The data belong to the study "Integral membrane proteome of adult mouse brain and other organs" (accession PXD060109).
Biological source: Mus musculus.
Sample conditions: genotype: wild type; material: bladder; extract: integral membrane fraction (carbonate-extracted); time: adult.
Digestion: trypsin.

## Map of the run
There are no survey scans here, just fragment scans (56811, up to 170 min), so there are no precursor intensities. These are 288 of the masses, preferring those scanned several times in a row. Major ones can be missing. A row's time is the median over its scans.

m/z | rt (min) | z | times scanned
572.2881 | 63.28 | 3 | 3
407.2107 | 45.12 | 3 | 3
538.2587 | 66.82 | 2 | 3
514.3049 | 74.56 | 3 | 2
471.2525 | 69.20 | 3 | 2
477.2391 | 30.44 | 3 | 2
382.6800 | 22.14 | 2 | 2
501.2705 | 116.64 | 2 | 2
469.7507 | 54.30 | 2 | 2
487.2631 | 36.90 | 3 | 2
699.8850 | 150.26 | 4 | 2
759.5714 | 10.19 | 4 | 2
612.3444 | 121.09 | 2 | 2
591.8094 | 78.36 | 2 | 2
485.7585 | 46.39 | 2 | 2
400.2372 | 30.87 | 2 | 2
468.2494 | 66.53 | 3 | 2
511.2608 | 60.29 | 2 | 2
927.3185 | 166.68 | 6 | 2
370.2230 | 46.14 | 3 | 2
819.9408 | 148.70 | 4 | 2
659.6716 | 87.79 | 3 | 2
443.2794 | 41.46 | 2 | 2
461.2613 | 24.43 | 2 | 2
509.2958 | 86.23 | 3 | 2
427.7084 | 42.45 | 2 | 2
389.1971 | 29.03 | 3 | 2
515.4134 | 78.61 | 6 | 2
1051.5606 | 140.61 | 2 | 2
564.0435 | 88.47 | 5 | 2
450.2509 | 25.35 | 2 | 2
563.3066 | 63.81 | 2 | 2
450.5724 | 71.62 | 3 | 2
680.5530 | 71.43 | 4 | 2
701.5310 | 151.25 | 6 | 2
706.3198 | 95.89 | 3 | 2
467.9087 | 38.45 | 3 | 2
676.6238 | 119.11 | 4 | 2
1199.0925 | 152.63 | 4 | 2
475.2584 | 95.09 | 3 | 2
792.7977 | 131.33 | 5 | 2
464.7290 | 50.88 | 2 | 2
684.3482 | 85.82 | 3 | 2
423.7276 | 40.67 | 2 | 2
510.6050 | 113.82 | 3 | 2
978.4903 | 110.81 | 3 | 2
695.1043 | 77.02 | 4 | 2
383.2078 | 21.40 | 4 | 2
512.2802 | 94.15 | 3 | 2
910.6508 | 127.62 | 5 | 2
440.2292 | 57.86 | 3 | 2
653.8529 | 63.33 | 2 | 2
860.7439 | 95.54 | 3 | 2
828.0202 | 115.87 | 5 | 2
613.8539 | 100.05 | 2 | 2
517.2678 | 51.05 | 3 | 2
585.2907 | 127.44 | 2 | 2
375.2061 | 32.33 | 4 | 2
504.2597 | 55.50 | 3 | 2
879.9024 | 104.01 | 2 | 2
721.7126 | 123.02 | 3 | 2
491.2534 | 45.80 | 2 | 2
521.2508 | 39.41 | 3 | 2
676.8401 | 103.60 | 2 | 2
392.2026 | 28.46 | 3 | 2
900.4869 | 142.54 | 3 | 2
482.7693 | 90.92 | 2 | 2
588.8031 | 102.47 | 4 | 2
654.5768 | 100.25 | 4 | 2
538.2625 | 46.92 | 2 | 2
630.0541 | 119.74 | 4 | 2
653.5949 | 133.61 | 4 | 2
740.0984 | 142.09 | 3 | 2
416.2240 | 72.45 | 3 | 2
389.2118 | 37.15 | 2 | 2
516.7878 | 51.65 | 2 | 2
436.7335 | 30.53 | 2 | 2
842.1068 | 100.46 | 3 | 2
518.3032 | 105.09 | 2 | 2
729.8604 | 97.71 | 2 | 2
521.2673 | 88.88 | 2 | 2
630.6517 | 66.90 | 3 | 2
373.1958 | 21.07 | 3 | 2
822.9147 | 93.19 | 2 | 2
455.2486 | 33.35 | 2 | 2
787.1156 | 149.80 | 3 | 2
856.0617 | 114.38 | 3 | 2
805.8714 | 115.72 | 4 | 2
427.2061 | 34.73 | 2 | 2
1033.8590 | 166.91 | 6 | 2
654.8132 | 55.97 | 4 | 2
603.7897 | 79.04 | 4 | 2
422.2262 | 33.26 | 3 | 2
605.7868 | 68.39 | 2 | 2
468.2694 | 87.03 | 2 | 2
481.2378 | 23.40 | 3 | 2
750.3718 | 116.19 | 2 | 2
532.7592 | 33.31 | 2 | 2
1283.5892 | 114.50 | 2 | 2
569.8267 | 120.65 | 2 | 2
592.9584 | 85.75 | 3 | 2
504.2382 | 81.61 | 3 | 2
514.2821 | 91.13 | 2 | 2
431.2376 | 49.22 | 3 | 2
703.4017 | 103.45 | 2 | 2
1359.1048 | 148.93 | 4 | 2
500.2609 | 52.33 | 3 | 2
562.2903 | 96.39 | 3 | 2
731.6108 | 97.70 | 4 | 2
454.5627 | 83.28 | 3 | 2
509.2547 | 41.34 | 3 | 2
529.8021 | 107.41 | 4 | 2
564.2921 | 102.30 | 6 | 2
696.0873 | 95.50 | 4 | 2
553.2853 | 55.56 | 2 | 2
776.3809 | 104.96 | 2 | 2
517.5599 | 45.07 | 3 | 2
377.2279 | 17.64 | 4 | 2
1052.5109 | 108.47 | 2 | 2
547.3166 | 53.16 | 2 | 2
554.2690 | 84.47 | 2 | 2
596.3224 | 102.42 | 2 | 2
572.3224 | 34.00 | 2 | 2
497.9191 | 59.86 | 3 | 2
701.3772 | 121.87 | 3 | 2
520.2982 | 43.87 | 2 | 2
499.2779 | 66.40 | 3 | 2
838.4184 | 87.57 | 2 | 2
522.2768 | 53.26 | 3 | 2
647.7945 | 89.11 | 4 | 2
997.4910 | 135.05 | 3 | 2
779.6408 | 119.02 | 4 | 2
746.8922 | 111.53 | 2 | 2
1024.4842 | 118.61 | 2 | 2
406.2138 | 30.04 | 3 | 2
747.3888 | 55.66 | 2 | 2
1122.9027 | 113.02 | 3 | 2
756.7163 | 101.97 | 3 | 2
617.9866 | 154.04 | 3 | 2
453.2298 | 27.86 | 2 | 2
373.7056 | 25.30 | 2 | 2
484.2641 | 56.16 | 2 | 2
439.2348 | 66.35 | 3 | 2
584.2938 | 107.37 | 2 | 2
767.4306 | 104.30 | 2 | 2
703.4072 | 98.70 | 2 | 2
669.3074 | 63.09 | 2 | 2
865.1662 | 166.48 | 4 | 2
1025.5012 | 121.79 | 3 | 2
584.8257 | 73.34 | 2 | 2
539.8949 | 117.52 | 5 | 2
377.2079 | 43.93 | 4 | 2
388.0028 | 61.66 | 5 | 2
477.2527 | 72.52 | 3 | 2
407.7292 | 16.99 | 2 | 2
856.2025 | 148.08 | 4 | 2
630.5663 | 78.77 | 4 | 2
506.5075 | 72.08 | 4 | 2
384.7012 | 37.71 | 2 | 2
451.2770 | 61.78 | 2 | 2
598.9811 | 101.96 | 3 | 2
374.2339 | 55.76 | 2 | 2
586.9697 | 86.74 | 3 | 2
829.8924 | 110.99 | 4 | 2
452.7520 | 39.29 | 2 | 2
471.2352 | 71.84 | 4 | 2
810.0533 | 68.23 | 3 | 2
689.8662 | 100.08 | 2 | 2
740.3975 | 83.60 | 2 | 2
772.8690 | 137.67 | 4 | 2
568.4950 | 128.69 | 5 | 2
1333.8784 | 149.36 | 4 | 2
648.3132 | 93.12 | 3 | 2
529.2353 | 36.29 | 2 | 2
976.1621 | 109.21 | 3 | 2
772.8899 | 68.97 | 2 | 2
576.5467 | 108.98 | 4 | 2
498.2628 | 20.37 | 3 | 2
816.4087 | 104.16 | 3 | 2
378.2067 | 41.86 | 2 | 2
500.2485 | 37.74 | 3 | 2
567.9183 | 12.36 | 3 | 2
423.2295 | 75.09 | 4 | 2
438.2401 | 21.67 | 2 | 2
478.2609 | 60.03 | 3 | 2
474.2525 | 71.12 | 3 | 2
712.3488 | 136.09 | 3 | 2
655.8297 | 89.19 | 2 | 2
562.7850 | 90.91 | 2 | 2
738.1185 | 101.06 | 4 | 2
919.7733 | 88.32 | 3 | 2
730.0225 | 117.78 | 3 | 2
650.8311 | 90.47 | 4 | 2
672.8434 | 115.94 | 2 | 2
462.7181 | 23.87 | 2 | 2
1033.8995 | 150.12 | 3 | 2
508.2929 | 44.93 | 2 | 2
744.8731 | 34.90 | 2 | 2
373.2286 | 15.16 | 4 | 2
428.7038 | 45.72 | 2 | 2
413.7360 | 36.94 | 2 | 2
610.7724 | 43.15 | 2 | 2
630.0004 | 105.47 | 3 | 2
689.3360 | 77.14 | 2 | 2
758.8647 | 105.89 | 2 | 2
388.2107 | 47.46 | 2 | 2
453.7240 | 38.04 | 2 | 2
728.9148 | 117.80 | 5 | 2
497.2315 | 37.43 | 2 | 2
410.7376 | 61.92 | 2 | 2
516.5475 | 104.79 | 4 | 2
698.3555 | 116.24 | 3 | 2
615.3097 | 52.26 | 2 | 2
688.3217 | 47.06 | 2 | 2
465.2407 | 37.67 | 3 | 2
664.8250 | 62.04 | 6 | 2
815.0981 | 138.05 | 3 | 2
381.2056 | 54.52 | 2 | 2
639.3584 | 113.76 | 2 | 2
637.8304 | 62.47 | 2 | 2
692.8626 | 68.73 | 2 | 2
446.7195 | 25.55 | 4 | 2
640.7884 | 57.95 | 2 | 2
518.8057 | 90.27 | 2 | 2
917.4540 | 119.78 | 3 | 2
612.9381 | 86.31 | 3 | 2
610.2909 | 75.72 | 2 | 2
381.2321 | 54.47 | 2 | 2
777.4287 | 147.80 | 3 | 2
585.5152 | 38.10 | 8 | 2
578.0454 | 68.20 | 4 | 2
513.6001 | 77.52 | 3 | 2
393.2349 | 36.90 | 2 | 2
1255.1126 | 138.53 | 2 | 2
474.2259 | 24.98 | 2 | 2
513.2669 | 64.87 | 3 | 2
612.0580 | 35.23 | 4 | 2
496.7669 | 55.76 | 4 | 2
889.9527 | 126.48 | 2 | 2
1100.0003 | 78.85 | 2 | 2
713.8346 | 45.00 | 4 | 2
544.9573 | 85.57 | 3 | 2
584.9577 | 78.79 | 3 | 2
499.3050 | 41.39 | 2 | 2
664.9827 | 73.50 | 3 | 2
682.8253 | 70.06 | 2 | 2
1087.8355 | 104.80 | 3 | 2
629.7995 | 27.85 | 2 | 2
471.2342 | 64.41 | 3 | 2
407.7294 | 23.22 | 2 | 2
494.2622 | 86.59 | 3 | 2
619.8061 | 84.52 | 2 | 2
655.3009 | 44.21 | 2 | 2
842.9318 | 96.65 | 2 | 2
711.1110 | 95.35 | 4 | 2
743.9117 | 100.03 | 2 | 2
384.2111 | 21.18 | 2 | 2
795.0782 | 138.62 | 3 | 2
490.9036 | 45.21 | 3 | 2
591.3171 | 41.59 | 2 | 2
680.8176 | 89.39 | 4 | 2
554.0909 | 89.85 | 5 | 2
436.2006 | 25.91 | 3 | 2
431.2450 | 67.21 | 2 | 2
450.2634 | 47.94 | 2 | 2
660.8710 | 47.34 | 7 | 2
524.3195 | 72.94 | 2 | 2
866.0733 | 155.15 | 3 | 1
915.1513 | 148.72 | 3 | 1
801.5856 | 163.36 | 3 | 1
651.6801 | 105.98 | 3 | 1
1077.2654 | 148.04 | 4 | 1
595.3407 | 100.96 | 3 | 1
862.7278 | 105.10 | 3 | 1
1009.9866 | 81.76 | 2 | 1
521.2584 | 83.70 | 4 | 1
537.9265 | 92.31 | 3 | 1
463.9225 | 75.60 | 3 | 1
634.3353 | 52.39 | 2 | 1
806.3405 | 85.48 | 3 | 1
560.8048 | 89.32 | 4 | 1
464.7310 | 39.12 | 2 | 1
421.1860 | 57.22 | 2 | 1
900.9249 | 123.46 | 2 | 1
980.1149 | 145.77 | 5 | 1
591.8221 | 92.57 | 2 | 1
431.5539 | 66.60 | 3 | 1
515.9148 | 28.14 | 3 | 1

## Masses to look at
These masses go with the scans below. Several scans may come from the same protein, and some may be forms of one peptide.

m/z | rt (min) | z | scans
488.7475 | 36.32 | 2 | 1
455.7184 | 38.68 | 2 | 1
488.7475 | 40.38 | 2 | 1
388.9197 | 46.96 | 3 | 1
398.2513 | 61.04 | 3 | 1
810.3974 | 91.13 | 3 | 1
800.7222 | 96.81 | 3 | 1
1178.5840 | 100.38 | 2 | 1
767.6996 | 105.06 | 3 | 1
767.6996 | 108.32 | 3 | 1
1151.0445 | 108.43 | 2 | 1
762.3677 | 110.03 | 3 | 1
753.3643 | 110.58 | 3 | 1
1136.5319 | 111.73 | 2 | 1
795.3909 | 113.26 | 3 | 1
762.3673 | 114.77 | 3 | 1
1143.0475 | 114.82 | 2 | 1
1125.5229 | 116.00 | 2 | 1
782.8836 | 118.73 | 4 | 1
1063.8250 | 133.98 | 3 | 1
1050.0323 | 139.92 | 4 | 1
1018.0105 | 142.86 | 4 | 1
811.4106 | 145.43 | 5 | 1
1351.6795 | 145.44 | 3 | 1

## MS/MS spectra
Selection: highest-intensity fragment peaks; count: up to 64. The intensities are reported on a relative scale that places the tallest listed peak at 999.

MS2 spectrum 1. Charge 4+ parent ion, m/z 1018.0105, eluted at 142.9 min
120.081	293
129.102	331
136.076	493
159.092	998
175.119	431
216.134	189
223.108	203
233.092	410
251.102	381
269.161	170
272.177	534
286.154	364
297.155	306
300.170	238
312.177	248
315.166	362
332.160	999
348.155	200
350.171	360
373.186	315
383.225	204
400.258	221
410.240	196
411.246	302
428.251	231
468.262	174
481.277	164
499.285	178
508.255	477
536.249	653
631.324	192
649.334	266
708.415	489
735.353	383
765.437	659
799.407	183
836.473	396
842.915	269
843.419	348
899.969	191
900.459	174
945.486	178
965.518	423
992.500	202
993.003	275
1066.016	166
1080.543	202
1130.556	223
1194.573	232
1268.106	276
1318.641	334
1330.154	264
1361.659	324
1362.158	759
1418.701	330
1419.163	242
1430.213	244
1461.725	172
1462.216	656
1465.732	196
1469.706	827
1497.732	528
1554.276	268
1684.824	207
Candidates, best first:
* YSVWIGGSILASLSTFQQM[Oxidation]WISKPEYDEAGPSIVHR [0.99]
Fragment matches: 332.160 -> b3-H2O, 159.092 -> imm. W, 1469.706 -> y13, 1362.158 -> y23++ M+1, 765.437 -> y7, 536.249 -> b4, 272.177 -> internal WI-CO, 136.076 -> imm. Y, 708.415 -> y6, 508.255 -> a4, 175.119 -> y1, 965.518 -> y9, 233.092 -> b2-H2O, 836.473 -> y8, 735.353 -> y13++, 251.102 -> b2, 286.154 -> internal VW, 315.166 -> internal IGGS, 350.171 -> b3, 843.419 -> y15++ M+1, 1361.659 -> y23++, 373.186 -> internal SVW, 411.246 -> y3, 120.081 -> imm. F, 993.003 -> y17++ M+1, 842.915 -> y15++, 649.334 -> b5, 312.177 -> y2, 300.170 -> internal WI, 1684.824 -> y15, 383.225 -> y7++, 223.108 -> a2, 992.500 -> y17++, 1080.543 -> y10, 631.324 -> b5-H2O, 216.134 -> internal SK, 799.407 -> y14++, 945.486 -> b9-H2O, 1066.016 -> y18++

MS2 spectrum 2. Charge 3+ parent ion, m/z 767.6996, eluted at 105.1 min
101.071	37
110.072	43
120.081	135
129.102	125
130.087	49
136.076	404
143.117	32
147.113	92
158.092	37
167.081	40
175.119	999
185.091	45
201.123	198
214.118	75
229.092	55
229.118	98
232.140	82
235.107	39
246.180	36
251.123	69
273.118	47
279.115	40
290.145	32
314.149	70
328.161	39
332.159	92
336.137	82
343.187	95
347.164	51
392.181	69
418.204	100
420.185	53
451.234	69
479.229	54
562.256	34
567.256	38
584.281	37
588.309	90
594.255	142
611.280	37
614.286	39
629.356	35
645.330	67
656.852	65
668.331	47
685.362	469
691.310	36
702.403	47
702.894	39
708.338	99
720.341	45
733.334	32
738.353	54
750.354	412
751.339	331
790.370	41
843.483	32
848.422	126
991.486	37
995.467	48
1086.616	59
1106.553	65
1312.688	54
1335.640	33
Candidates, best first:
* DLYANNVLSGGTTM[Oxidation]YPGIAD[Carbamidomethyl]R [0.70]
Fragment matches: 175.119 -> y1, 685.362 -> y6, 136.076 -> imm. Y, 201.123 -> a2, 848.422 -> y7, 418.204 -> y3, 229.118 -> b2, 343.187 -> y6++, 588.309 -> y5, 214.118 -> internal NV, 392.181 -> b3, 229.092 -> internal NN, 347.164 -> y2, 995.467 -> y8, 668.331 -> y6-NH3, 790.370 -> b7, 328.161 -> internal NNV, 235.107 -> internal YA, 158.092 -> y1-NH3, 691.310 -> b6

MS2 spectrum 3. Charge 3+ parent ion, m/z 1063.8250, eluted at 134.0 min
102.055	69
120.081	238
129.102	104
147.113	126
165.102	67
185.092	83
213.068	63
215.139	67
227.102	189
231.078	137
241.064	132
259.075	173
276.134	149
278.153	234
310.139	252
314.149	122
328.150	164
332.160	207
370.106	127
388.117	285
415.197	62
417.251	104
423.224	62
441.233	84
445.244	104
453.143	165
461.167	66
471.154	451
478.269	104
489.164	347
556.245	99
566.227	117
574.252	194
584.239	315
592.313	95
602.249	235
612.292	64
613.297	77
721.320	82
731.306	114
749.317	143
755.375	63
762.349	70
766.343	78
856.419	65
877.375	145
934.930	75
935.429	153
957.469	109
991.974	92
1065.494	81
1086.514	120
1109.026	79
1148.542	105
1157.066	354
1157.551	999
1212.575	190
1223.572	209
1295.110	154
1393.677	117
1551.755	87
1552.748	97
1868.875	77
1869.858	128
Candidates, best first: none found

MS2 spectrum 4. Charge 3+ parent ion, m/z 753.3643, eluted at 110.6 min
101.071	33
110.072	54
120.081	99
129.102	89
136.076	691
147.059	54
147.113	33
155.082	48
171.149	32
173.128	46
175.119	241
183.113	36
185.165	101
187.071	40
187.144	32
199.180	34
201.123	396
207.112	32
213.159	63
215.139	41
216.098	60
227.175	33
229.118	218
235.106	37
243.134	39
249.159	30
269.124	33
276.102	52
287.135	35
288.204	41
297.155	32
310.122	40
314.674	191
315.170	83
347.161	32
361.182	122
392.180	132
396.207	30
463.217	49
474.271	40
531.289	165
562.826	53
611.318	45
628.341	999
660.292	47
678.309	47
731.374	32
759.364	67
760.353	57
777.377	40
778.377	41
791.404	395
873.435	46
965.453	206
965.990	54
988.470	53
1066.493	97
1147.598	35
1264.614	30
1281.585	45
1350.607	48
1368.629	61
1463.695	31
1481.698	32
Candidates, best first: no confident match

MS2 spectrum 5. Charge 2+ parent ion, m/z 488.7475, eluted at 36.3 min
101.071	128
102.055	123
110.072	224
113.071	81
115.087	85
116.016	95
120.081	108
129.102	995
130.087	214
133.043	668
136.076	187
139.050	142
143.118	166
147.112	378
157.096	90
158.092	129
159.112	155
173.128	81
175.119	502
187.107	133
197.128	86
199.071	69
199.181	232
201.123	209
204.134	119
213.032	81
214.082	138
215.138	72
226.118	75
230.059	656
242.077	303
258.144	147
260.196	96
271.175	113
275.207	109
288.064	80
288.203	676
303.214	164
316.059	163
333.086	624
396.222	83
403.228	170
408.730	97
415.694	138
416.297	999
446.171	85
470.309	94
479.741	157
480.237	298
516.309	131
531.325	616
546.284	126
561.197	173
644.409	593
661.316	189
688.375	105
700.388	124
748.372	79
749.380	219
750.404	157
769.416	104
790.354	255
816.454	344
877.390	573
Candidates, best first:
* C[Carbamidomethyl]D[Carbamidomethyl]IDIRK [0.90]
Fragment matches: 416.297 -> y3, 129.102 -> y1-H2O, 133.043 -> a1, 333.086 -> b2, 531.325 -> y4, 644.409 -> y5, 147.112 -> y1, 816.454 -> y6, 480.237 -> prec-NH3++, 130.087 -> y1-NH3, 561.197 -> b4, 303.214 -> y2, 479.741 -> prec-H2O++, 415.694 -> b6++, 408.730 -> y6++, 446.171 -> b3

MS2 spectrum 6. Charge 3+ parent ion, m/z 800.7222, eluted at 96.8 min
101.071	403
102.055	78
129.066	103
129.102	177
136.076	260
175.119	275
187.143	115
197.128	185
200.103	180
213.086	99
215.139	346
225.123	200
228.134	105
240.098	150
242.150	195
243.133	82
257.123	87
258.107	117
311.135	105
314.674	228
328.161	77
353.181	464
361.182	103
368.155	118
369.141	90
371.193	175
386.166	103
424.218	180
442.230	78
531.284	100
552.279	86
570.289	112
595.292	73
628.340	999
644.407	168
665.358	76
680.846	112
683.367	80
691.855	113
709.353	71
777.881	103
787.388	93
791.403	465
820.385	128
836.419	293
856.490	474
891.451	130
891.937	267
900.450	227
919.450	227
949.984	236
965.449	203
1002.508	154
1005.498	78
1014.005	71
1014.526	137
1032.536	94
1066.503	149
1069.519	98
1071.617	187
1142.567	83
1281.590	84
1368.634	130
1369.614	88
Candidates, best first:
* KDLYANNVLS[Formyl]GGTTM[Oxidation]YPGIADR [0.20]
* KDLYANNVLSGGTT[Formyl]M[Oxidation]YPGIADR [0.10]
* KDLYANNVLSGGT[Formyl]TM[Oxidation]YPGIADR [0.10]
Fragment matches for the leading candidate: 628.340 -> y6, 791.403 -> y7, 353.181 -> b6++, 175.119 -> y1, 136.076 -> imm. Y, 314.674 -> y6++, 900.450 -> b8-H2O, 242.150 -> internal GIA, 1014.526 -> b9-NH3, 361.182 -> y3, 531.284 -> y5, 1369.614 -> y13, 442.230 -> internal NVLS[Formyl], 328.161 -> internal NNV

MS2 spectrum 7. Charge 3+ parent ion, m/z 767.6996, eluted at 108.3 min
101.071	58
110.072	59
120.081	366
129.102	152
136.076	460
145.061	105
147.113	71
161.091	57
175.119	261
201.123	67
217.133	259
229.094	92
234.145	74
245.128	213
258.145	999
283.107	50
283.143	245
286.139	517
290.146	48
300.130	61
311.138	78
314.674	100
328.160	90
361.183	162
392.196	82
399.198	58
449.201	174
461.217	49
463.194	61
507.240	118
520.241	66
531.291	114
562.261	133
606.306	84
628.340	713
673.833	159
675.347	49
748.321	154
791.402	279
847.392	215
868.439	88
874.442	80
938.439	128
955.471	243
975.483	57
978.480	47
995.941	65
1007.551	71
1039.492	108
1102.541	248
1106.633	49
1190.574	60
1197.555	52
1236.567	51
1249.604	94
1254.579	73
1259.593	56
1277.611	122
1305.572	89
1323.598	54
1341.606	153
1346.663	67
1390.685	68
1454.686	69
Candidates, best first:
* [Carbamidomethyl]-DLYANNVLSGGTTM[Oxidation]YPGIADR [0.55]
* D[Carbamidomethyl]LYANNVLSGGTTM[Oxidation]YPGIADR [0.15]
Fragment matches for the leading candidate: 258.145 -> a2, 628.340 -> y6, 286.139 -> b2, 136.076 -> imm. Y, 791.402 -> y7, 175.119 -> y1, 847.392 -> b7, 449.201 -> b3, 361.183 -> y3, 748.321 -> b6, 1341.606 -> y13, 562.261 -> y10-NH3++, 938.439 -> y8, 1277.611 -> y13-CH4SO, 531.291 -> y5, 1039.492 -> y9, 145.061 -> a1, 314.674 -> y6++, 229.094 -> internal NN, 328.160 -> internal NNV, 874.442 -> y8-CH4SO, 1254.579 -> y12, 1454.686 -> y14, 1390.685 -> y14-CH4SO, 201.123 -> internal LS, 520.241 -> b4, 463.194 -> internal YANN, 300.130 -> internal ANN, 1190.574 -> y12-CH4SO, 399.198 -> internal ANNV, 975.483 -> y9-CH4SO, 1323.598 -> y13-H2O, 1197.555 -> y11, 1236.567 -> y12-H2O, 290.146 -> y2

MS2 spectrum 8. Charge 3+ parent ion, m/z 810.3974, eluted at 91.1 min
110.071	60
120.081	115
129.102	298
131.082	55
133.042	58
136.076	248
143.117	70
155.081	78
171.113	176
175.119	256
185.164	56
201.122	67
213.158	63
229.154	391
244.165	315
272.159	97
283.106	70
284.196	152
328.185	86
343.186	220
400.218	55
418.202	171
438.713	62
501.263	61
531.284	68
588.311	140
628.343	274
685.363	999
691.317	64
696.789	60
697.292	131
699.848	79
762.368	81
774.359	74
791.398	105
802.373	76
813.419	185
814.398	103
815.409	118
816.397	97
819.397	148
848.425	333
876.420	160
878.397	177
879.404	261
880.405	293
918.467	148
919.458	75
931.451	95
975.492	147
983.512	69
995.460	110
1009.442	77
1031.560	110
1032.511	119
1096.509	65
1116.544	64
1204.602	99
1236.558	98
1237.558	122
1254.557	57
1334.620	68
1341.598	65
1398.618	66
Candidates, best first:
* KDLYANNVLSGGTTM[Oxidation]YPGIAD[Carbamidomethyl]R [0.75]
Fragment matches: 685.363 -> y6, 848.425 -> y7, 175.119 -> y1, 136.076 -> imm. Y, 343.186 -> y6++, 418.202 -> y3, 819.397 -> b7, 918.467 -> b8, 588.311 -> y5, 1237.558 -> y11-NH3, 1032.511 -> y9-CH4SO, 1031.560 -> b9, 995.460 -> y8, 791.398 -> a7, 1236.558 -> y11-H2O, 802.373 -> b7-NH3, 531.284 -> y4, 1398.618 -> y13, 1096.509 -> y9

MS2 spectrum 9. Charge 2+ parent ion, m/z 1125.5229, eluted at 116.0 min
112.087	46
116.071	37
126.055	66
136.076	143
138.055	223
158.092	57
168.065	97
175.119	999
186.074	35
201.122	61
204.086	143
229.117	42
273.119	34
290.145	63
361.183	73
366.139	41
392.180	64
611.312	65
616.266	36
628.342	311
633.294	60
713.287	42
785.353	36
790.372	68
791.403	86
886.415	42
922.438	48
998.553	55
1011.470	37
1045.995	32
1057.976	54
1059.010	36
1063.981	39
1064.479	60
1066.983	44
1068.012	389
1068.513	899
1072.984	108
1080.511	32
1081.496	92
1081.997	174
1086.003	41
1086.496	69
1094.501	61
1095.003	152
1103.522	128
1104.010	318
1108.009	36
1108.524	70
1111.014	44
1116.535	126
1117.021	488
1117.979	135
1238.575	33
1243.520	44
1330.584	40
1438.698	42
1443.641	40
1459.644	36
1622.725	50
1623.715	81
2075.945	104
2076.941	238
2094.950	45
Candidates, best first: no confident match

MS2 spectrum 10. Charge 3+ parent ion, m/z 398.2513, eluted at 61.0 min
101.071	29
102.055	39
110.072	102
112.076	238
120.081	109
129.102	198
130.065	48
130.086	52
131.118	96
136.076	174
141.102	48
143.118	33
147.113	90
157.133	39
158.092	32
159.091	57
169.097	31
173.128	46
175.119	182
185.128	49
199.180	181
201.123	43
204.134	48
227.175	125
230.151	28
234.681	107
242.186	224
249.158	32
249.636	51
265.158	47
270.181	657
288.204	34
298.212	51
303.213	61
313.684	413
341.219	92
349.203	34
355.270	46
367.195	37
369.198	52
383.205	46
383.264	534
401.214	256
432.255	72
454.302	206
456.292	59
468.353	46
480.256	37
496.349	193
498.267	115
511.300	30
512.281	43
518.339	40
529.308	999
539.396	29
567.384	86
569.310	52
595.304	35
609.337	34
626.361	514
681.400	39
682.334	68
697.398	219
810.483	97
Candidates, best first:
* [Formyl]-IKIIAPPERK [0.90]
Fragment matches: 529.308 -> y4, 270.181 -> b2, 383.264 -> b3, 626.361 -> y5, 313.684 -> y5++, 242.186 -> a2, 697.398 -> y6, 129.102 -> y1-H2O, 496.349 -> b4, 199.180 -> internal II-CO, 227.175 -> internal II, 810.483 -> y7, 147.113 -> y1, 567.384 -> b5, 432.255 -> y3, 303.213 -> y2, 130.086 -> y1-NH3, 298.212 -> internal IIA, 185.128 -> internal IA, 141.102 -> internal AP-CO, 265.158 -> y4++, 468.353 -> a4, 383.205 -> internal PER, 355.270 -> a3, 512.281 -> y4-NH3, 102.055 -> imm. E, 157.133 -> internal IA-CO, 480.256 -> internal PPER, 349.203 -> y6++, 609.337 -> y5-NH3, 169.097 -> internal AP, 511.300 -> y4-H2O

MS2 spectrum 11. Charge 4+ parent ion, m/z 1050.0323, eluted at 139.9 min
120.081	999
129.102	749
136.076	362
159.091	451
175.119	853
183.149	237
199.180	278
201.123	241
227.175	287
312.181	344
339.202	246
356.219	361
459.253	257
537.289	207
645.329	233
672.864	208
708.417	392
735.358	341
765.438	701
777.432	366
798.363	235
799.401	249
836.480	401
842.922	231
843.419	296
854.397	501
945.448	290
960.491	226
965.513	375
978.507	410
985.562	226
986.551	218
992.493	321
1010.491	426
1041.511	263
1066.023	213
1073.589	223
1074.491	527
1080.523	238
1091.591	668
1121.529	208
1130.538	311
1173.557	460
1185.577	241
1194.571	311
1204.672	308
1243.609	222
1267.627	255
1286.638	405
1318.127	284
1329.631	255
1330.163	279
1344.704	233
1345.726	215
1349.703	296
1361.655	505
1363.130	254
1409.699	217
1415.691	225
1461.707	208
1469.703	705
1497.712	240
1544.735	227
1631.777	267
Compared with scan 1, the neutral mass is about 128.09 Da heavier. The peaks in common include scan 1's y9, y13, y13++, y14++, y15++, y17++, y18++ and y23++. Moved by the same mass: that scan's b5 to 777.432 (b6 here).
Candidates, best first:
* KYSVWIGGSILASLSTFQQM[Oxidation]WISKPEYDEAGPSIVHR [0.99]
Fragment matches: 120.081 -> imm. F, 175.119 -> y1, 1469.703 -> y13, 765.438 -> y7, 1091.591 -> b10, 1361.655 -> y23++, 159.091 -> imm. W, 978.507 -> b9, 836.480 -> y8, 708.417 -> y6, 965.513 -> y9, 777.432 -> b6, 136.076 -> imm. Y, 312.181 -> y2, 735.358 -> y13++, 992.493 -> y17++, 1204.672 -> b11, 843.419 -> y15++ M+1, 227.175 -> internal IL, 1318.127 -> y22++, 199.180 -> internal IL-CO, 1267.627 -> y21++, 799.401 -> y14++, 1185.577 -> y20-NH3++, 201.123 -> internal SI, 842.922 -> y15++, 960.491 -> b9-H2O, 1073.589 -> b10-H2O, 1243.609 -> y11, 1409.699 -> y24-NH3++, 1345.726 -> b13-NH3, 1066.023 -> y18++, 1121.529 -> y19-NH3++, 1461.707 -> y25++, 672.864 -> b13-H2O++, 537.289 -> b10-H2O++

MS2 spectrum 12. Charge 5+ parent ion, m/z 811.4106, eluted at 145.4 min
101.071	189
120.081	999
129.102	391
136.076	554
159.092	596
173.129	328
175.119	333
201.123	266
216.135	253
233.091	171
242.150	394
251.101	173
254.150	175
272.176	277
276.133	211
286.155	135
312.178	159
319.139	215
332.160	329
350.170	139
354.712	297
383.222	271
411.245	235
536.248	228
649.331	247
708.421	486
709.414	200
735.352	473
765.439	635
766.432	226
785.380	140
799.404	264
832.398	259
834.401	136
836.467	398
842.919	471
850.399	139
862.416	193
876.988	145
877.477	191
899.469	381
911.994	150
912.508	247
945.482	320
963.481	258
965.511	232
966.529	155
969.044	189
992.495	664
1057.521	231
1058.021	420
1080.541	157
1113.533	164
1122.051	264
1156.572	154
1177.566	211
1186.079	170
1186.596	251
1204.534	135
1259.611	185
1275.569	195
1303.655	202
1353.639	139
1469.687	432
Compared with scan 1, this peptide measures about 16.00 Da lighter. Shared peaks include that scan's y8, y9, y10, y13, y13++, y14++, y15++ and y17++. Shifted by that mass, divided by the ion's charge: that scan's y18++ to 1058.021, y23++ to 1353.639.
Candidates, best first:
* YSVWIGGSILASLSTFQQMWISKPEYDEAGPSIVHR [0.99]
Fragment matches: 120.081 -> imm. F, 992.495 -> y17++, 765.439 -> y7, 159.092 -> imm. W, 136.076 -> imm. Y, 708.421 -> y6, 735.352 -> y13++, 842.919 -> y15++, 1469.687 -> y13, 1058.021 -> y18++, 836.467 -> y8, 899.469 -> y16++, 175.119 -> y1, 332.160 -> b3-H2O, 173.129 -> internal SI-CO, 945.482 -> b9-H2O, 354.712 -> y6++, 383.222 -> y7++, 201.123 -> internal SI, 1122.051 -> y19++, 799.404 -> y14++, 832.398 -> b8-H2O, 963.481 -> b9, 216.135 -> internal SK, 649.331 -> b5, 411.245 -> y3, 965.511 -> y9, 536.248 -> b4, 1177.566 -> y20-NH3++, 276.133 -> internal FQ, 101.071 -> imm. Q, 1259.611 -> y21++, 251.101 -> b2, 233.091 -> b2-H2O, 1186.079 -> y20++, 1113.533 -> y19-NH3++, 312.178 -> y2, 1080.541 -> y10, 850.399 -> b8, 350.170 -> b3, 1353.639 -> y23++, 834.401 -> y15-NH3++, 286.155 -> internal VW

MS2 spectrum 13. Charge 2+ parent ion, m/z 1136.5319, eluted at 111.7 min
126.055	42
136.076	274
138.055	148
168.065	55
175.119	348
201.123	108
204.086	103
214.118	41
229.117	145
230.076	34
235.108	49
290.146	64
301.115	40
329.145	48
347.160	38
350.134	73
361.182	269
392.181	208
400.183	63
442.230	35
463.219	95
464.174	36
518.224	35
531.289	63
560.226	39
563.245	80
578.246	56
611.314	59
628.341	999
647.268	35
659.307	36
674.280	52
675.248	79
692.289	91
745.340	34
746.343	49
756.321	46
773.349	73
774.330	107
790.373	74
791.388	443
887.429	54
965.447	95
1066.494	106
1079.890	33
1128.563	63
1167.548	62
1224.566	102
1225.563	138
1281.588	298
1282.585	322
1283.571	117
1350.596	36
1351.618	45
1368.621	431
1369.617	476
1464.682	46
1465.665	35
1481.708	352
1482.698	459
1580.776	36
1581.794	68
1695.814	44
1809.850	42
Candidates, best first:
* DLYANNVLSGGT[Formyl]TM[Oxidation]YPGIADR [0.45]
* DLYANNVLSGGTT[Formyl]M[Oxidation]YPGIADR [0.45]
Fragment matches for the leading candidate: 628.341 -> y6, 1369.617 -> y13, 1482.698 -> y14, 791.388 -> y15++, 175.119 -> y1, 1282.585 -> y12, 136.076 -> imm. Y, 361.182 -> y3, 392.181 -> b3, 229.117 -> b2, 1225.563 -> y11, 201.123 -> a2, 463.219 -> b4, 790.373 -> b7, 773.349 -> b7-NH3, 290.146 -> y2, 531.289 -> y5, 611.314 -> y6-NH3, 674.280 -> b6-NH3, 235.108 -> internal YA, 1464.682 -> y14-H2O, 1351.618 -> y13-H2O, 1695.814 -> y16, 1809.850 -> y17, 214.118 -> internal NV, 560.226 -> b5-NH3, 1465.665 -> y14-NH3

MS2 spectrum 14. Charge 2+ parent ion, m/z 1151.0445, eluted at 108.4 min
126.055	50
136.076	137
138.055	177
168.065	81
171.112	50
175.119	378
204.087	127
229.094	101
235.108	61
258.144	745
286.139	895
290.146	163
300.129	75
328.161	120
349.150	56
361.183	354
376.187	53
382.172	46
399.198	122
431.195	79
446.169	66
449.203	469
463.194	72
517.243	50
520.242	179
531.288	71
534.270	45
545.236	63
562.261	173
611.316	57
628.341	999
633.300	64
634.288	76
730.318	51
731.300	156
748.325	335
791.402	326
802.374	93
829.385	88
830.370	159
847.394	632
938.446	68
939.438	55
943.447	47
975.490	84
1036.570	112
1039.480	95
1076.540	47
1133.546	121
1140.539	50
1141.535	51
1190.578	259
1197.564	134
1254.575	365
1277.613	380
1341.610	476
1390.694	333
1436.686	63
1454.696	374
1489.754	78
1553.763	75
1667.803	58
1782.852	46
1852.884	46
Candidates, best first:
* D[Carbamidomethyl]LYANNVLSGGTTM[Oxidation]YPGIADR [0.65]
* [Carbamidomethyl]-DLYANNVLSGGTTM[Oxidation]YPGIADR [0.05]
Fragment matches for the leading candidate: 628.341 -> y6, 286.139 -> b2, 258.144 -> a2, 847.394 -> b7, 1341.610 -> y13, 449.203 -> b3, 1277.613 -> y13-CH4SO, 175.119 -> y1, 1454.696 -> y14, 1254.575 -> y12, 361.183 -> y3, 748.325 -> b6, 1390.694 -> y14-CH4SO, 791.402 -> y7, 1190.578 -> y12-CH4SO, 520.242 -> b4, 562.261 -> y10-NH3++, 290.146 -> y2, 830.370 -> b7-NH3, 731.300 -> b6-NH3, 136.076 -> imm. Y, 1197.564 -> y11, 399.198 -> internal ANNV, 328.161 -> internal NNV, 229.094 -> internal NN, 1039.480 -> y9, 829.385 -> b7-H2O, 975.490 -> y9-CH4SO, 431.195 -> b3-H2O, 1489.754 -> y15-CH4SO, 634.288 -> b5, 1553.763 -> y15, 300.129 -> internal ANN, 463.194 -> internal YANN, 531.288 -> y5, 938.446 -> y8, 1436.686 -> y14-H2O, 235.108 -> internal YA, 1667.803 -> y16, 611.316 -> y6-NH3, 349.150 -> internal YAN, 730.318 -> b6-H2O, 1141.535 -> y10 M+1, 171.112 -> internal GI, 1140.539 -> y10, 1076.540 -> y10-CH4SO, 943.447 -> b8-NH3, 1852.884 -> y18

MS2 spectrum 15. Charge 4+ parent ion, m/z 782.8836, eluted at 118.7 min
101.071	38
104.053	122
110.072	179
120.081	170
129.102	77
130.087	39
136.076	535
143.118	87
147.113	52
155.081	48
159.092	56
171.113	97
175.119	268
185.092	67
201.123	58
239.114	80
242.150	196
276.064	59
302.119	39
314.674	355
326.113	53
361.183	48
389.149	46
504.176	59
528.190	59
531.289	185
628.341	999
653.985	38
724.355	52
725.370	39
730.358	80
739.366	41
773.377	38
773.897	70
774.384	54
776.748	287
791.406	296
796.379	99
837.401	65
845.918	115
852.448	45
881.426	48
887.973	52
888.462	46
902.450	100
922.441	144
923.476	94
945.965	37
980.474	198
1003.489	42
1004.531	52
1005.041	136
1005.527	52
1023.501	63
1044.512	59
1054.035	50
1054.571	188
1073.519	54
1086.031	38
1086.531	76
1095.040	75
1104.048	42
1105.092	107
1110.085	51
Candidates, best first:
* C[Carbamidomethyl]DIDIRKDLYANNVLSGGTTMYPGIADR [0.99]
Fragment matches: 628.341 -> y6, 136.076 -> imm. Y, 314.674 -> y6++, 791.406 -> y7, 175.119 -> y1, 242.150 -> internal GIA, 531.289 -> y5, 922.441 -> y8, 104.053 -> imm. M, 845.918 -> b14++, 902.450 -> b15++, 796.379 -> b13++, 171.113 -> internal GI, 143.118 -> internal GI-CO, 730.358 -> b12-H2O++, 1095.040 -> b20-H2O++, 837.401 -> b14-NH3++, 1023.501 -> y9, 504.176 -> b4, 276.064 -> b2, 1044.512 -> b19-H2O++, 201.123 -> internal LS, 774.384 -> y7-NH3, 361.183 -> y3, 155.081 -> internal PG, 389.149 -> b3, 1104.048 -> b20++, 739.366 -> b12++, 945.965 -> b16++

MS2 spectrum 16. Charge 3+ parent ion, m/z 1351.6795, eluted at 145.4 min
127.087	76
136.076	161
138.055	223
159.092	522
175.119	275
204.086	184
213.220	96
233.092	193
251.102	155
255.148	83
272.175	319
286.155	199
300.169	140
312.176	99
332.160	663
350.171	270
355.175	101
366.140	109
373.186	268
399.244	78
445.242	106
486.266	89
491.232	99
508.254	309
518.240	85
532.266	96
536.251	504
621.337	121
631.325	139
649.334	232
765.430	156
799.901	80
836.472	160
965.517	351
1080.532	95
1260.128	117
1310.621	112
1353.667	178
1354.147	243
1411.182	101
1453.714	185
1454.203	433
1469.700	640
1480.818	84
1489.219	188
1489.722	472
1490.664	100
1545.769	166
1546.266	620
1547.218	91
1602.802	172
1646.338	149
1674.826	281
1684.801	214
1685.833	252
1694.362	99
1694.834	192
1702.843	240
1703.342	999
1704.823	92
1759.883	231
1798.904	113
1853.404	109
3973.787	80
The same neutral mass as scan 12, in a different charge state and at about the same time. Recurring here: that scan's y1, y2, y7, y8, y9, y10, y13 and y23++.
Candidates, best first:
* YSVWIGGSILASLSTFQQMWISKPEYDEAGPSIVHR [0.90]
Fragment matches: 332.160 -> b3-H2O, 1469.700 -> y13, 159.092 -> imm. W, 536.251 -> b4, 1489.722 -> y26++ M+1, 1454.203 -> y25++ M+1, 965.517 -> y9, 272.175 -> internal WI-CO, 508.254 -> a4, 175.119 -> y1, 350.171 -> b3, 373.186 -> internal SVW, 1702.843 -> y31++, 649.334 -> b5, 1684.801 -> y15, 286.155 -> internal VW, 233.092 -> b2-H2O, 1489.219 -> y26++, 1453.714 -> y25++, 1353.667 -> y23++, 1545.769 -> y27++, 136.076 -> imm. Y, 836.472 -> y8, 765.430 -> y7, 251.102 -> b2, 300.169 -> internal WI, 631.325 -> b5-H2O, 621.337 -> a5, 355.175 -> internal SVW-H2O, 1694.362 -> y31-NH3++, 312.176 -> y2, 532.266 -> y10-NH3++, 1080.532 -> y10, 518.240 -> b4-H2O

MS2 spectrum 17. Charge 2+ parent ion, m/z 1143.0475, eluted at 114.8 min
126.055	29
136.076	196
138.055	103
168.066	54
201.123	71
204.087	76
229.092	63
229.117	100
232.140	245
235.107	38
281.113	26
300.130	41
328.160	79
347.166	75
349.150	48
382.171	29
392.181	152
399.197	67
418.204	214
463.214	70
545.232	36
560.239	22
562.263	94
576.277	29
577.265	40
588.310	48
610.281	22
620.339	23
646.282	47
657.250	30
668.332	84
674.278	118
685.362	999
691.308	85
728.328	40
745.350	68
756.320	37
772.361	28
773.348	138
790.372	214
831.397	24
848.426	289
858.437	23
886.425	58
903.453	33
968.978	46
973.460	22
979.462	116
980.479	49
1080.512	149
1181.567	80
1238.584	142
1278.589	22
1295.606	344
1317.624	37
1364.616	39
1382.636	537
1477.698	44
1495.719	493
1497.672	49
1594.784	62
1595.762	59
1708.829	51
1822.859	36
Candidates, best first: no confident match

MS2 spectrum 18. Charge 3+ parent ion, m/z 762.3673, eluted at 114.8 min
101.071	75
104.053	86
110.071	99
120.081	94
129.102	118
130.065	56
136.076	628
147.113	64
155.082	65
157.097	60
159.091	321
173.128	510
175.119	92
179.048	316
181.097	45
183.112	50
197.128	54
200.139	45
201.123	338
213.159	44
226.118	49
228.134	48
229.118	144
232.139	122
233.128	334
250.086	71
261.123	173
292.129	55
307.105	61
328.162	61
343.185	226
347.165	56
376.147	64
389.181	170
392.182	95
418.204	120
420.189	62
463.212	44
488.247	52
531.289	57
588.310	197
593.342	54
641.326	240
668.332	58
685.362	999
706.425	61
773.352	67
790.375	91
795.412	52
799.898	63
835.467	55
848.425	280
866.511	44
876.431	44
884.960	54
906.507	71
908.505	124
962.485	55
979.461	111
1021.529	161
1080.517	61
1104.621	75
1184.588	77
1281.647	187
Candidates, best first:
* DLYANNVLSGGTTMYPGIAD[Carbamidomethyl]R [0.70]
Fragment matches: 685.362 -> y6, 136.076 -> imm. Y, 201.123 -> a2, 233.128 -> internal YP-CO, 848.425 -> y7, 343.185 -> y6++, 588.310 -> y5, 261.123 -> internal YP, 229.118 -> b2, 418.204 -> y3, 979.461 -> y8, 392.182 -> b3, 175.119 -> y1, 790.375 -> b7, 104.053 -> imm. M, 773.352 -> b7-NH3, 155.082 -> internal PG, 1080.517 -> y9, 328.162 -> internal NNV, 668.332 -> y6-NH3, 531.289 -> y4, 347.165 -> y2, 213.159 -> internal VL

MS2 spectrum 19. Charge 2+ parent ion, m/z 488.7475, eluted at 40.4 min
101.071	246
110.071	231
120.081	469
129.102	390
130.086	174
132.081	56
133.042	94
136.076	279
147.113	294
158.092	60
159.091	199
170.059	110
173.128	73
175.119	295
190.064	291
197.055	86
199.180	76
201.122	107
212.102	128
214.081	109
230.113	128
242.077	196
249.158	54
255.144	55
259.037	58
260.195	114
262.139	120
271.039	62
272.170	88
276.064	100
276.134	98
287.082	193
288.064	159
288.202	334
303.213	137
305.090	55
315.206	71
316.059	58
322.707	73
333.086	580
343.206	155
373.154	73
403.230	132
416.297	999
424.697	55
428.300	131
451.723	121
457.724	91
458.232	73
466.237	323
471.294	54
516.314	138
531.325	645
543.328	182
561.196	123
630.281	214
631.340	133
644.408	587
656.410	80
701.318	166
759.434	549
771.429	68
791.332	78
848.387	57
Same precursor as scan 5, but 4 min later. A modification may sit on another residue here, which would move the fragments between the two sites. Shared peaks include that scan's b2, b4, y1, y2, y3, y4 and y5.
Candidates, best first:
* [Carbamidomethyl]-C[Carbamidomethyl]DIDIRK [0.85]
Fragment matches: 416.297 -> y3, 531.325 -> y4, 644.408 -> y5, 333.086 -> b2, 759.434 -> y6, 129.102 -> y1-H2O, 147.113 -> y1, 190.064 -> a1, 130.086 -> y1-NH3, 303.213 -> y2, 561.196 -> b4, 133.042 -> imm. C(cam), 322.707 -> y5++, 305.090 -> a2

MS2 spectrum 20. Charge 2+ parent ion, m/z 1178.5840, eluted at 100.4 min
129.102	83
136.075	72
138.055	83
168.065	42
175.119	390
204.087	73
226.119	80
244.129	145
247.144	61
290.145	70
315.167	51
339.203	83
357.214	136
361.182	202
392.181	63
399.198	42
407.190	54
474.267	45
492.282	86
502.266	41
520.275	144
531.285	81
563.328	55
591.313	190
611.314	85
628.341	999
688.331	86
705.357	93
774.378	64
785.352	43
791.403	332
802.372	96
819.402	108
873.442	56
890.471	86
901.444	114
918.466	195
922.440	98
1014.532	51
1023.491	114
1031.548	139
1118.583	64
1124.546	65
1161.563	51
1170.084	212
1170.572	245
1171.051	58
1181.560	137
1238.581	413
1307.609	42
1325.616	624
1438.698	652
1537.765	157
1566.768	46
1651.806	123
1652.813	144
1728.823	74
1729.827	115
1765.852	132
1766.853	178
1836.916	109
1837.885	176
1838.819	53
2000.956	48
Compared with scan 15, the neutral mass is about 772.35 Da lighter. The peaks in common include scan 15's y1, y3, y5, y6, y7, y8 and y9.
Candidates, best first:
* KDLYANNVLSGGTTMYPGIADR [0.99]
Fragment matches: 628.341 -> y6, 1438.698 -> y14, 1325.616 -> y13, 1238.581 -> y12, 175.119 -> y1, 791.403 -> y7, 361.182 -> y3, 918.466 -> b8, 591.313 -> b5, 1766.853 -> y17 M+1, 1537.765 -> y15, 244.129 -> b2, 520.275 -> b4, 1652.813 -> y16 M+1, 1031.548 -> b9, 1181.560 -> y11, 357.214 -> b3, 1765.852 -> y17, 1651.806 -> y16, 1729.827 -> b16 M+1, 901.444 -> b8-NH3, 1023.491 -> y9, 819.402 -> b7, 922.440 -> y8, 802.372 -> b7-NH3, 705.357 -> b6, 688.331 -> b6-NH3, 890.471 -> a8, 492.282 -> a4, 611.314 -> y6-NH3, 339.203 -> b3-H2O, 531.285 -> y5, 226.119 -> b2-H2O, 1728.823 -> b16, 136.075 -> imm. Y, 290.145 -> y2, 1124.546 -> y10, 1118.583 -> b10, 774.378 -> y7-NH3, 392.181 -> internal DLY, 315.167 -> internal LSGG, 1014.532 -> b9-NH3, 474.267 -> y4, 399.198 -> internal ANNV, 1307.609 -> y13-H2O, 502.266 -> b4-H2O

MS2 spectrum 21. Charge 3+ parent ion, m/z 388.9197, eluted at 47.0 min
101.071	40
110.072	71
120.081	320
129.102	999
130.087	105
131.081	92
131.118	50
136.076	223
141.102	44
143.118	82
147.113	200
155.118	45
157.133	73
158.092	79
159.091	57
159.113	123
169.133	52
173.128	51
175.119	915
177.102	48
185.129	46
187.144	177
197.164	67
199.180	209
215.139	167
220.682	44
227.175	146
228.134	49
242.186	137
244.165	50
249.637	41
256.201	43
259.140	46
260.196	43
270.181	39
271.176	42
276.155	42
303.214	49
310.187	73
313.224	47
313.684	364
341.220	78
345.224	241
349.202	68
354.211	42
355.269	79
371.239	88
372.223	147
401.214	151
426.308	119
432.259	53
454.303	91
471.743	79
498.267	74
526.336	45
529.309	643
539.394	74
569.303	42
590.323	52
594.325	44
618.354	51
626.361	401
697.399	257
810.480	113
Compared with scan 10, this peptide measures about 27.99 Da lighter. Shared peaks include scan 10's y2, y3, y4, y5, y5++, y6, y6++ and y7. Moved by the same mass: that scan's b2 to 242.186, b3 to 355.269, b5 to 539.394.
Candidates, best first:
* IKIIAPPERK [0.99]
Fragment matches: 129.102 -> y1-H2O, 529.309 -> y4, 626.361 -> y5, 313.684 -> y5++, 697.399 -> y6, 147.113 -> y1, 242.186 -> b2, 426.308 -> internal KIIA, 810.480 -> y7, 130.087 -> y1-NH3, 355.269 -> b3, 539.394 -> b5, 349.202 -> y6++, 432.259 -> y3, 169.133 -> b3-H2O++, 303.214 -> y2, 526.336 -> y9++

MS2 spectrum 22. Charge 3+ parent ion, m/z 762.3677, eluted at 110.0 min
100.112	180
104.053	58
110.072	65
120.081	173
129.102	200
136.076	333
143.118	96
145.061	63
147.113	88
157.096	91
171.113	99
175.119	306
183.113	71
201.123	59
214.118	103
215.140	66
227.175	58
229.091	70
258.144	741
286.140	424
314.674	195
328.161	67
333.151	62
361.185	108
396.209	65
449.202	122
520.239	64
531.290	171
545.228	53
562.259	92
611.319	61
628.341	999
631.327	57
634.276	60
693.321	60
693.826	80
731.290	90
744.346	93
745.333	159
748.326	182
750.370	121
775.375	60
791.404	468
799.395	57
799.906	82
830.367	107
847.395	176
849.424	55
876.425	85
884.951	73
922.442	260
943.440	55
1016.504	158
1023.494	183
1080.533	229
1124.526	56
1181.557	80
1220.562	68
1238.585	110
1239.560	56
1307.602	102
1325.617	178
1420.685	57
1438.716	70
Candidates, best first:
* D[Carbamidomethyl]LYANNVLSGGTTMYPGIADR [0.35]
* [Carbamidomethyl]-DLYANNVLSGGTTMYPGIADR [0.35]
Fragment matches for the leading candidate: 628.341 -> y6, 258.144 -> a2, 791.404 -> y7, 286.140 -> b2, 136.076 -> imm. Y, 175.119 -> y1, 922.442 -> y8, 314.674 -> y6++, 1023.494 -> y9, 748.326 -> b6, 1325.617 -> y13, 847.395 -> b7, 531.290 -> y5, 449.202 -> b3, 1238.585 -> y12, 361.185 -> y3, 830.367 -> b7-NH3, 214.118 -> internal NV, 1307.602 -> y13-H2O, 171.113 -> internal GI, 143.118 -> internal GI-CO, 731.290 -> b6-NH3, 1181.557 -> y11, 183.113 -> internal LS-H2O, 1438.716 -> y14, 229.091 -> internal NN, 1220.562 -> y12-H2O, 328.161 -> internal NNV, 396.209 -> y7++, 520.239 -> b4, 145.061 -> a1, 611.319 -> y6-NH3, 634.276 -> b5, 201.123 -> internal LS, 104.053 -> imm. M, 1420.685 -> y14-H2O, 1124.526 -> y10, 943.440 -> b8-NH3

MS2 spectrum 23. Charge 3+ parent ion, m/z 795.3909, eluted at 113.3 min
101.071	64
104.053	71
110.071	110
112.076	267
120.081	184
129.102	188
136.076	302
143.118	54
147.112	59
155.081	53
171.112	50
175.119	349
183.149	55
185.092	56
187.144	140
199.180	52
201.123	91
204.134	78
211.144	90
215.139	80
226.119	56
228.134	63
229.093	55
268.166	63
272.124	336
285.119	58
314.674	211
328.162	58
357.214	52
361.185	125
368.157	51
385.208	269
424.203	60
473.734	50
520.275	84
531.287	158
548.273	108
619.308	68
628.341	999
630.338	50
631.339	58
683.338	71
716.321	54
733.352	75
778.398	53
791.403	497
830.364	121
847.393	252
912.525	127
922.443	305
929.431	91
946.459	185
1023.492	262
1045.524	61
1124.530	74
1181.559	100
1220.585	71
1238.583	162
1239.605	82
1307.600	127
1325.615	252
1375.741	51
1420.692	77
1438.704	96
Against scan 20, the neutral mass is about 28.00 Da heavier. Recurring here: that scan's y7, y8, y9, y10, y11, y12, y13 and y14. Shifted by that mass: scan 20's b2 to 272.124, b3 to 385.208, b4 to 548.273, b5 to 619.308, b6 to 733.352.
Candidates, best first:
* [Formyl]-KDLYANNVLSGGTTMYPGIADR [0.70]
* K[Formyl]DLYANNVLSGGTTMYPGIADR [0.15]
Fragment matches for the leading candidate: 628.341 -> y6, 791.403 -> y7, 175.119 -> y1, 272.124 -> b2, 922.443 -> y8, 136.076 -> imm. Y, 385.208 -> b3, 1023.492 -> y9, 847.393 -> b7, 1325.615 -> y13, 314.674 -> y6++, 129.102 -> a1, 946.459 -> b8, 1238.583 -> y12, 531.287 -> y5, 1307.600 -> y13-H2O, 361.185 -> y3, 830.364 -> b7-NH3, 548.273 -> b4, 1181.559 -> y11, 1438.704 -> y14, 201.123 -> internal LS, 929.431 -> b8-NH3, 520.275 -> a4, 1420.692 -> y14-H2O, 733.352 -> b6, 1124.530 -> y10, 104.053 -> imm. M, 619.308 -> b5, 268.166 -> internal PGI, 424.203 -> b7++, 328.162 -> internal NNV, 229.093 -> internal NN, 143.118 -> internal GI-CO, 716.321 -> b6-NH3, 155.081 -> internal PG, 357.214 -> a3, 473.734 -> b8++, 171.112 -> internal GI

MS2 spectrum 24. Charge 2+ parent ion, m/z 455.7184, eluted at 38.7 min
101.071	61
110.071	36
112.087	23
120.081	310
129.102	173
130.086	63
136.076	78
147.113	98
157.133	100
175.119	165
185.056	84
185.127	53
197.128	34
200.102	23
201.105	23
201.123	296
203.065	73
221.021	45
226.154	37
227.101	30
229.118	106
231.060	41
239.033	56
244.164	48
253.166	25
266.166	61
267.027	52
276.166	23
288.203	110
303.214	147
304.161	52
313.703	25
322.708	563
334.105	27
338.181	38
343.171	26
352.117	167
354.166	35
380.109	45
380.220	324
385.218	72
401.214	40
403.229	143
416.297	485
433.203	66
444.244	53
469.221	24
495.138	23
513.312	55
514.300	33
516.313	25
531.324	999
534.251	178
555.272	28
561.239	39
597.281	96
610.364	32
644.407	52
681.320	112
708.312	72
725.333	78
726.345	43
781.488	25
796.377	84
Compared with scan 5, the neutral mass is about 66.06 Da lighter. Shared peaks include that scan's y1, y2, y3, y4 and y5. Moved by the same mass: that scan's b2 to 267.027, b3 to 380.109, b4 to 495.138.
Candidates, best first:
* C[Trioxidation]DIDIRK [0.90]
Fragment matches: 531.324 -> y4, 322.708 -> y5++, 416.297 -> y3, 380.220 -> y6++, 201.123 -> internal DI-CO, 129.102 -> y1-H2O, 352.117 -> a3, 303.214 -> y2, 229.118 -> internal DI, 147.113 -> y1, 385.218 -> internal DIR, 130.086 -> y1-NH3, 266.166 -> y4++, 239.033 -> a2, 513.312 -> y4-H2O, 644.407 -> y5, 267.027 -> b2, 380.109 -> b3, 514.300 -> y4-NH3, 313.703 -> y5-H2O++, 112.087 -> imm. R-NH3, 495.138 -> b4

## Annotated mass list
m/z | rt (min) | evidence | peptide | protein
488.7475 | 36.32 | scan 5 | C[Carbamidomethyl]D[Carbamidomethyl]IDIRK | Actg2 (or a close relative)
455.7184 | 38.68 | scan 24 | C[Trioxidation]DIDIRK | Actg2 (or a close relative)
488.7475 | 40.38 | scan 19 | [Carbamidomethyl]-C[Carbamidomethyl]DIDIRK | Actg2 (or a close relative)
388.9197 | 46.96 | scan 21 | IKIIAPPERK | Actg2 (or a close relative)
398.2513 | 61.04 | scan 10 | [Formyl]-IKIIAPPERK | Actg2 (or a close relative)
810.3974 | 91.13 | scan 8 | KDLYANNVLSGGTTM[Oxidation]YPGIAD[Carbamidomethyl]R (uncertain) | Actg2 (or a close relative), if the peptide is right
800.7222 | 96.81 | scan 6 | KDLYANNVLS[Formyl]GGTTM[Oxidation]YPGIADR (only a guess) | Actg2 (or a close relative), if the peptide is right
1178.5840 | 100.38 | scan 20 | KDLYANNVLSGGTTMYPGIADR | Actg2 (or a close relative)
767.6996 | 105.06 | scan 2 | DLYANNVLSGGTTM[Oxidation]YPGIAD[Carbamidomethyl]R (uncertain) | Actg2 (or a close relative), if the peptide is right
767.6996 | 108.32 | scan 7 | [Carbamidomethyl]-DLYANNVLSGGTTM[Oxidation]YPGIADR (uncertain) | Actg2 (or a close relative), if the peptide is right
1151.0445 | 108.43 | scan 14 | D[Carbamidomethyl]LYANNVLSGGTTM[Oxidation]YPGIADR (uncertain) | Actg2 (or a close relative), if the peptide is right
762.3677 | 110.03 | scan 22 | D[Carbamidomethyl]LYANNVLSGGTTMYPGIADR (only a guess) | Actg2 (or a close relative), if the peptide is right
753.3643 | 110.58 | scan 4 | unassigned | -
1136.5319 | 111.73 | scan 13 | DLYANNVLSGGT[Formyl]TM[Oxidation]YPGIADR (site uncertain) | Actg2 (or a close relative)
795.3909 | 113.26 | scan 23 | [Formyl]-KDLYANNVLSGGTTMYPGIADR (site uncertain) | Actg2 (or a close relative)
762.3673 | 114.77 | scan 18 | DLYANNVLSGGTTMYPGIAD[Carbamidomethyl]R (uncertain) | Actg2 (or a close relative), if the peptide is right
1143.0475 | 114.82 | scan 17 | unassigned | -
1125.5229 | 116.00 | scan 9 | unassigned | -
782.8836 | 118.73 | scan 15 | C[Carbamidomethyl]DIDIRKDLYANNVLSGGTTMYPGIADR | Actg2 (or a close relative)
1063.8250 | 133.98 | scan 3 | unassigned | -
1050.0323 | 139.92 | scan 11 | KYSVWIGGSILASLSTFQQM[Oxidation]WISKPEYDEAGPSIVHR | Actg2
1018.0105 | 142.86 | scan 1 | YSVWIGGSILASLSTFQQM[Oxidation]WISKPEYDEAGPSIVHR | Actg2
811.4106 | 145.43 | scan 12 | YSVWIGGSILASLSTFQQMWISKPEYDEAGPSIVHR | Actg2
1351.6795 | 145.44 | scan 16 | YSVWIGGSILASLSTFQQMWISKPEYDEAGPSIVHR | Actg2

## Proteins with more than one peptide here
- Scans 1, 5, 10, 11, 12, 13, 15, 16, 19, 20, 21, 23 and 24: 7 peptides of Actin, gamma-enteric smooth muscle (Actg2, P63268). These scans cover residues 286-313 and 328-373 of its 376 residues. 5 of the peptides could also come from a close relative. Scans 2, 6, 7, 8, 14, 18 and 22 may belong here too.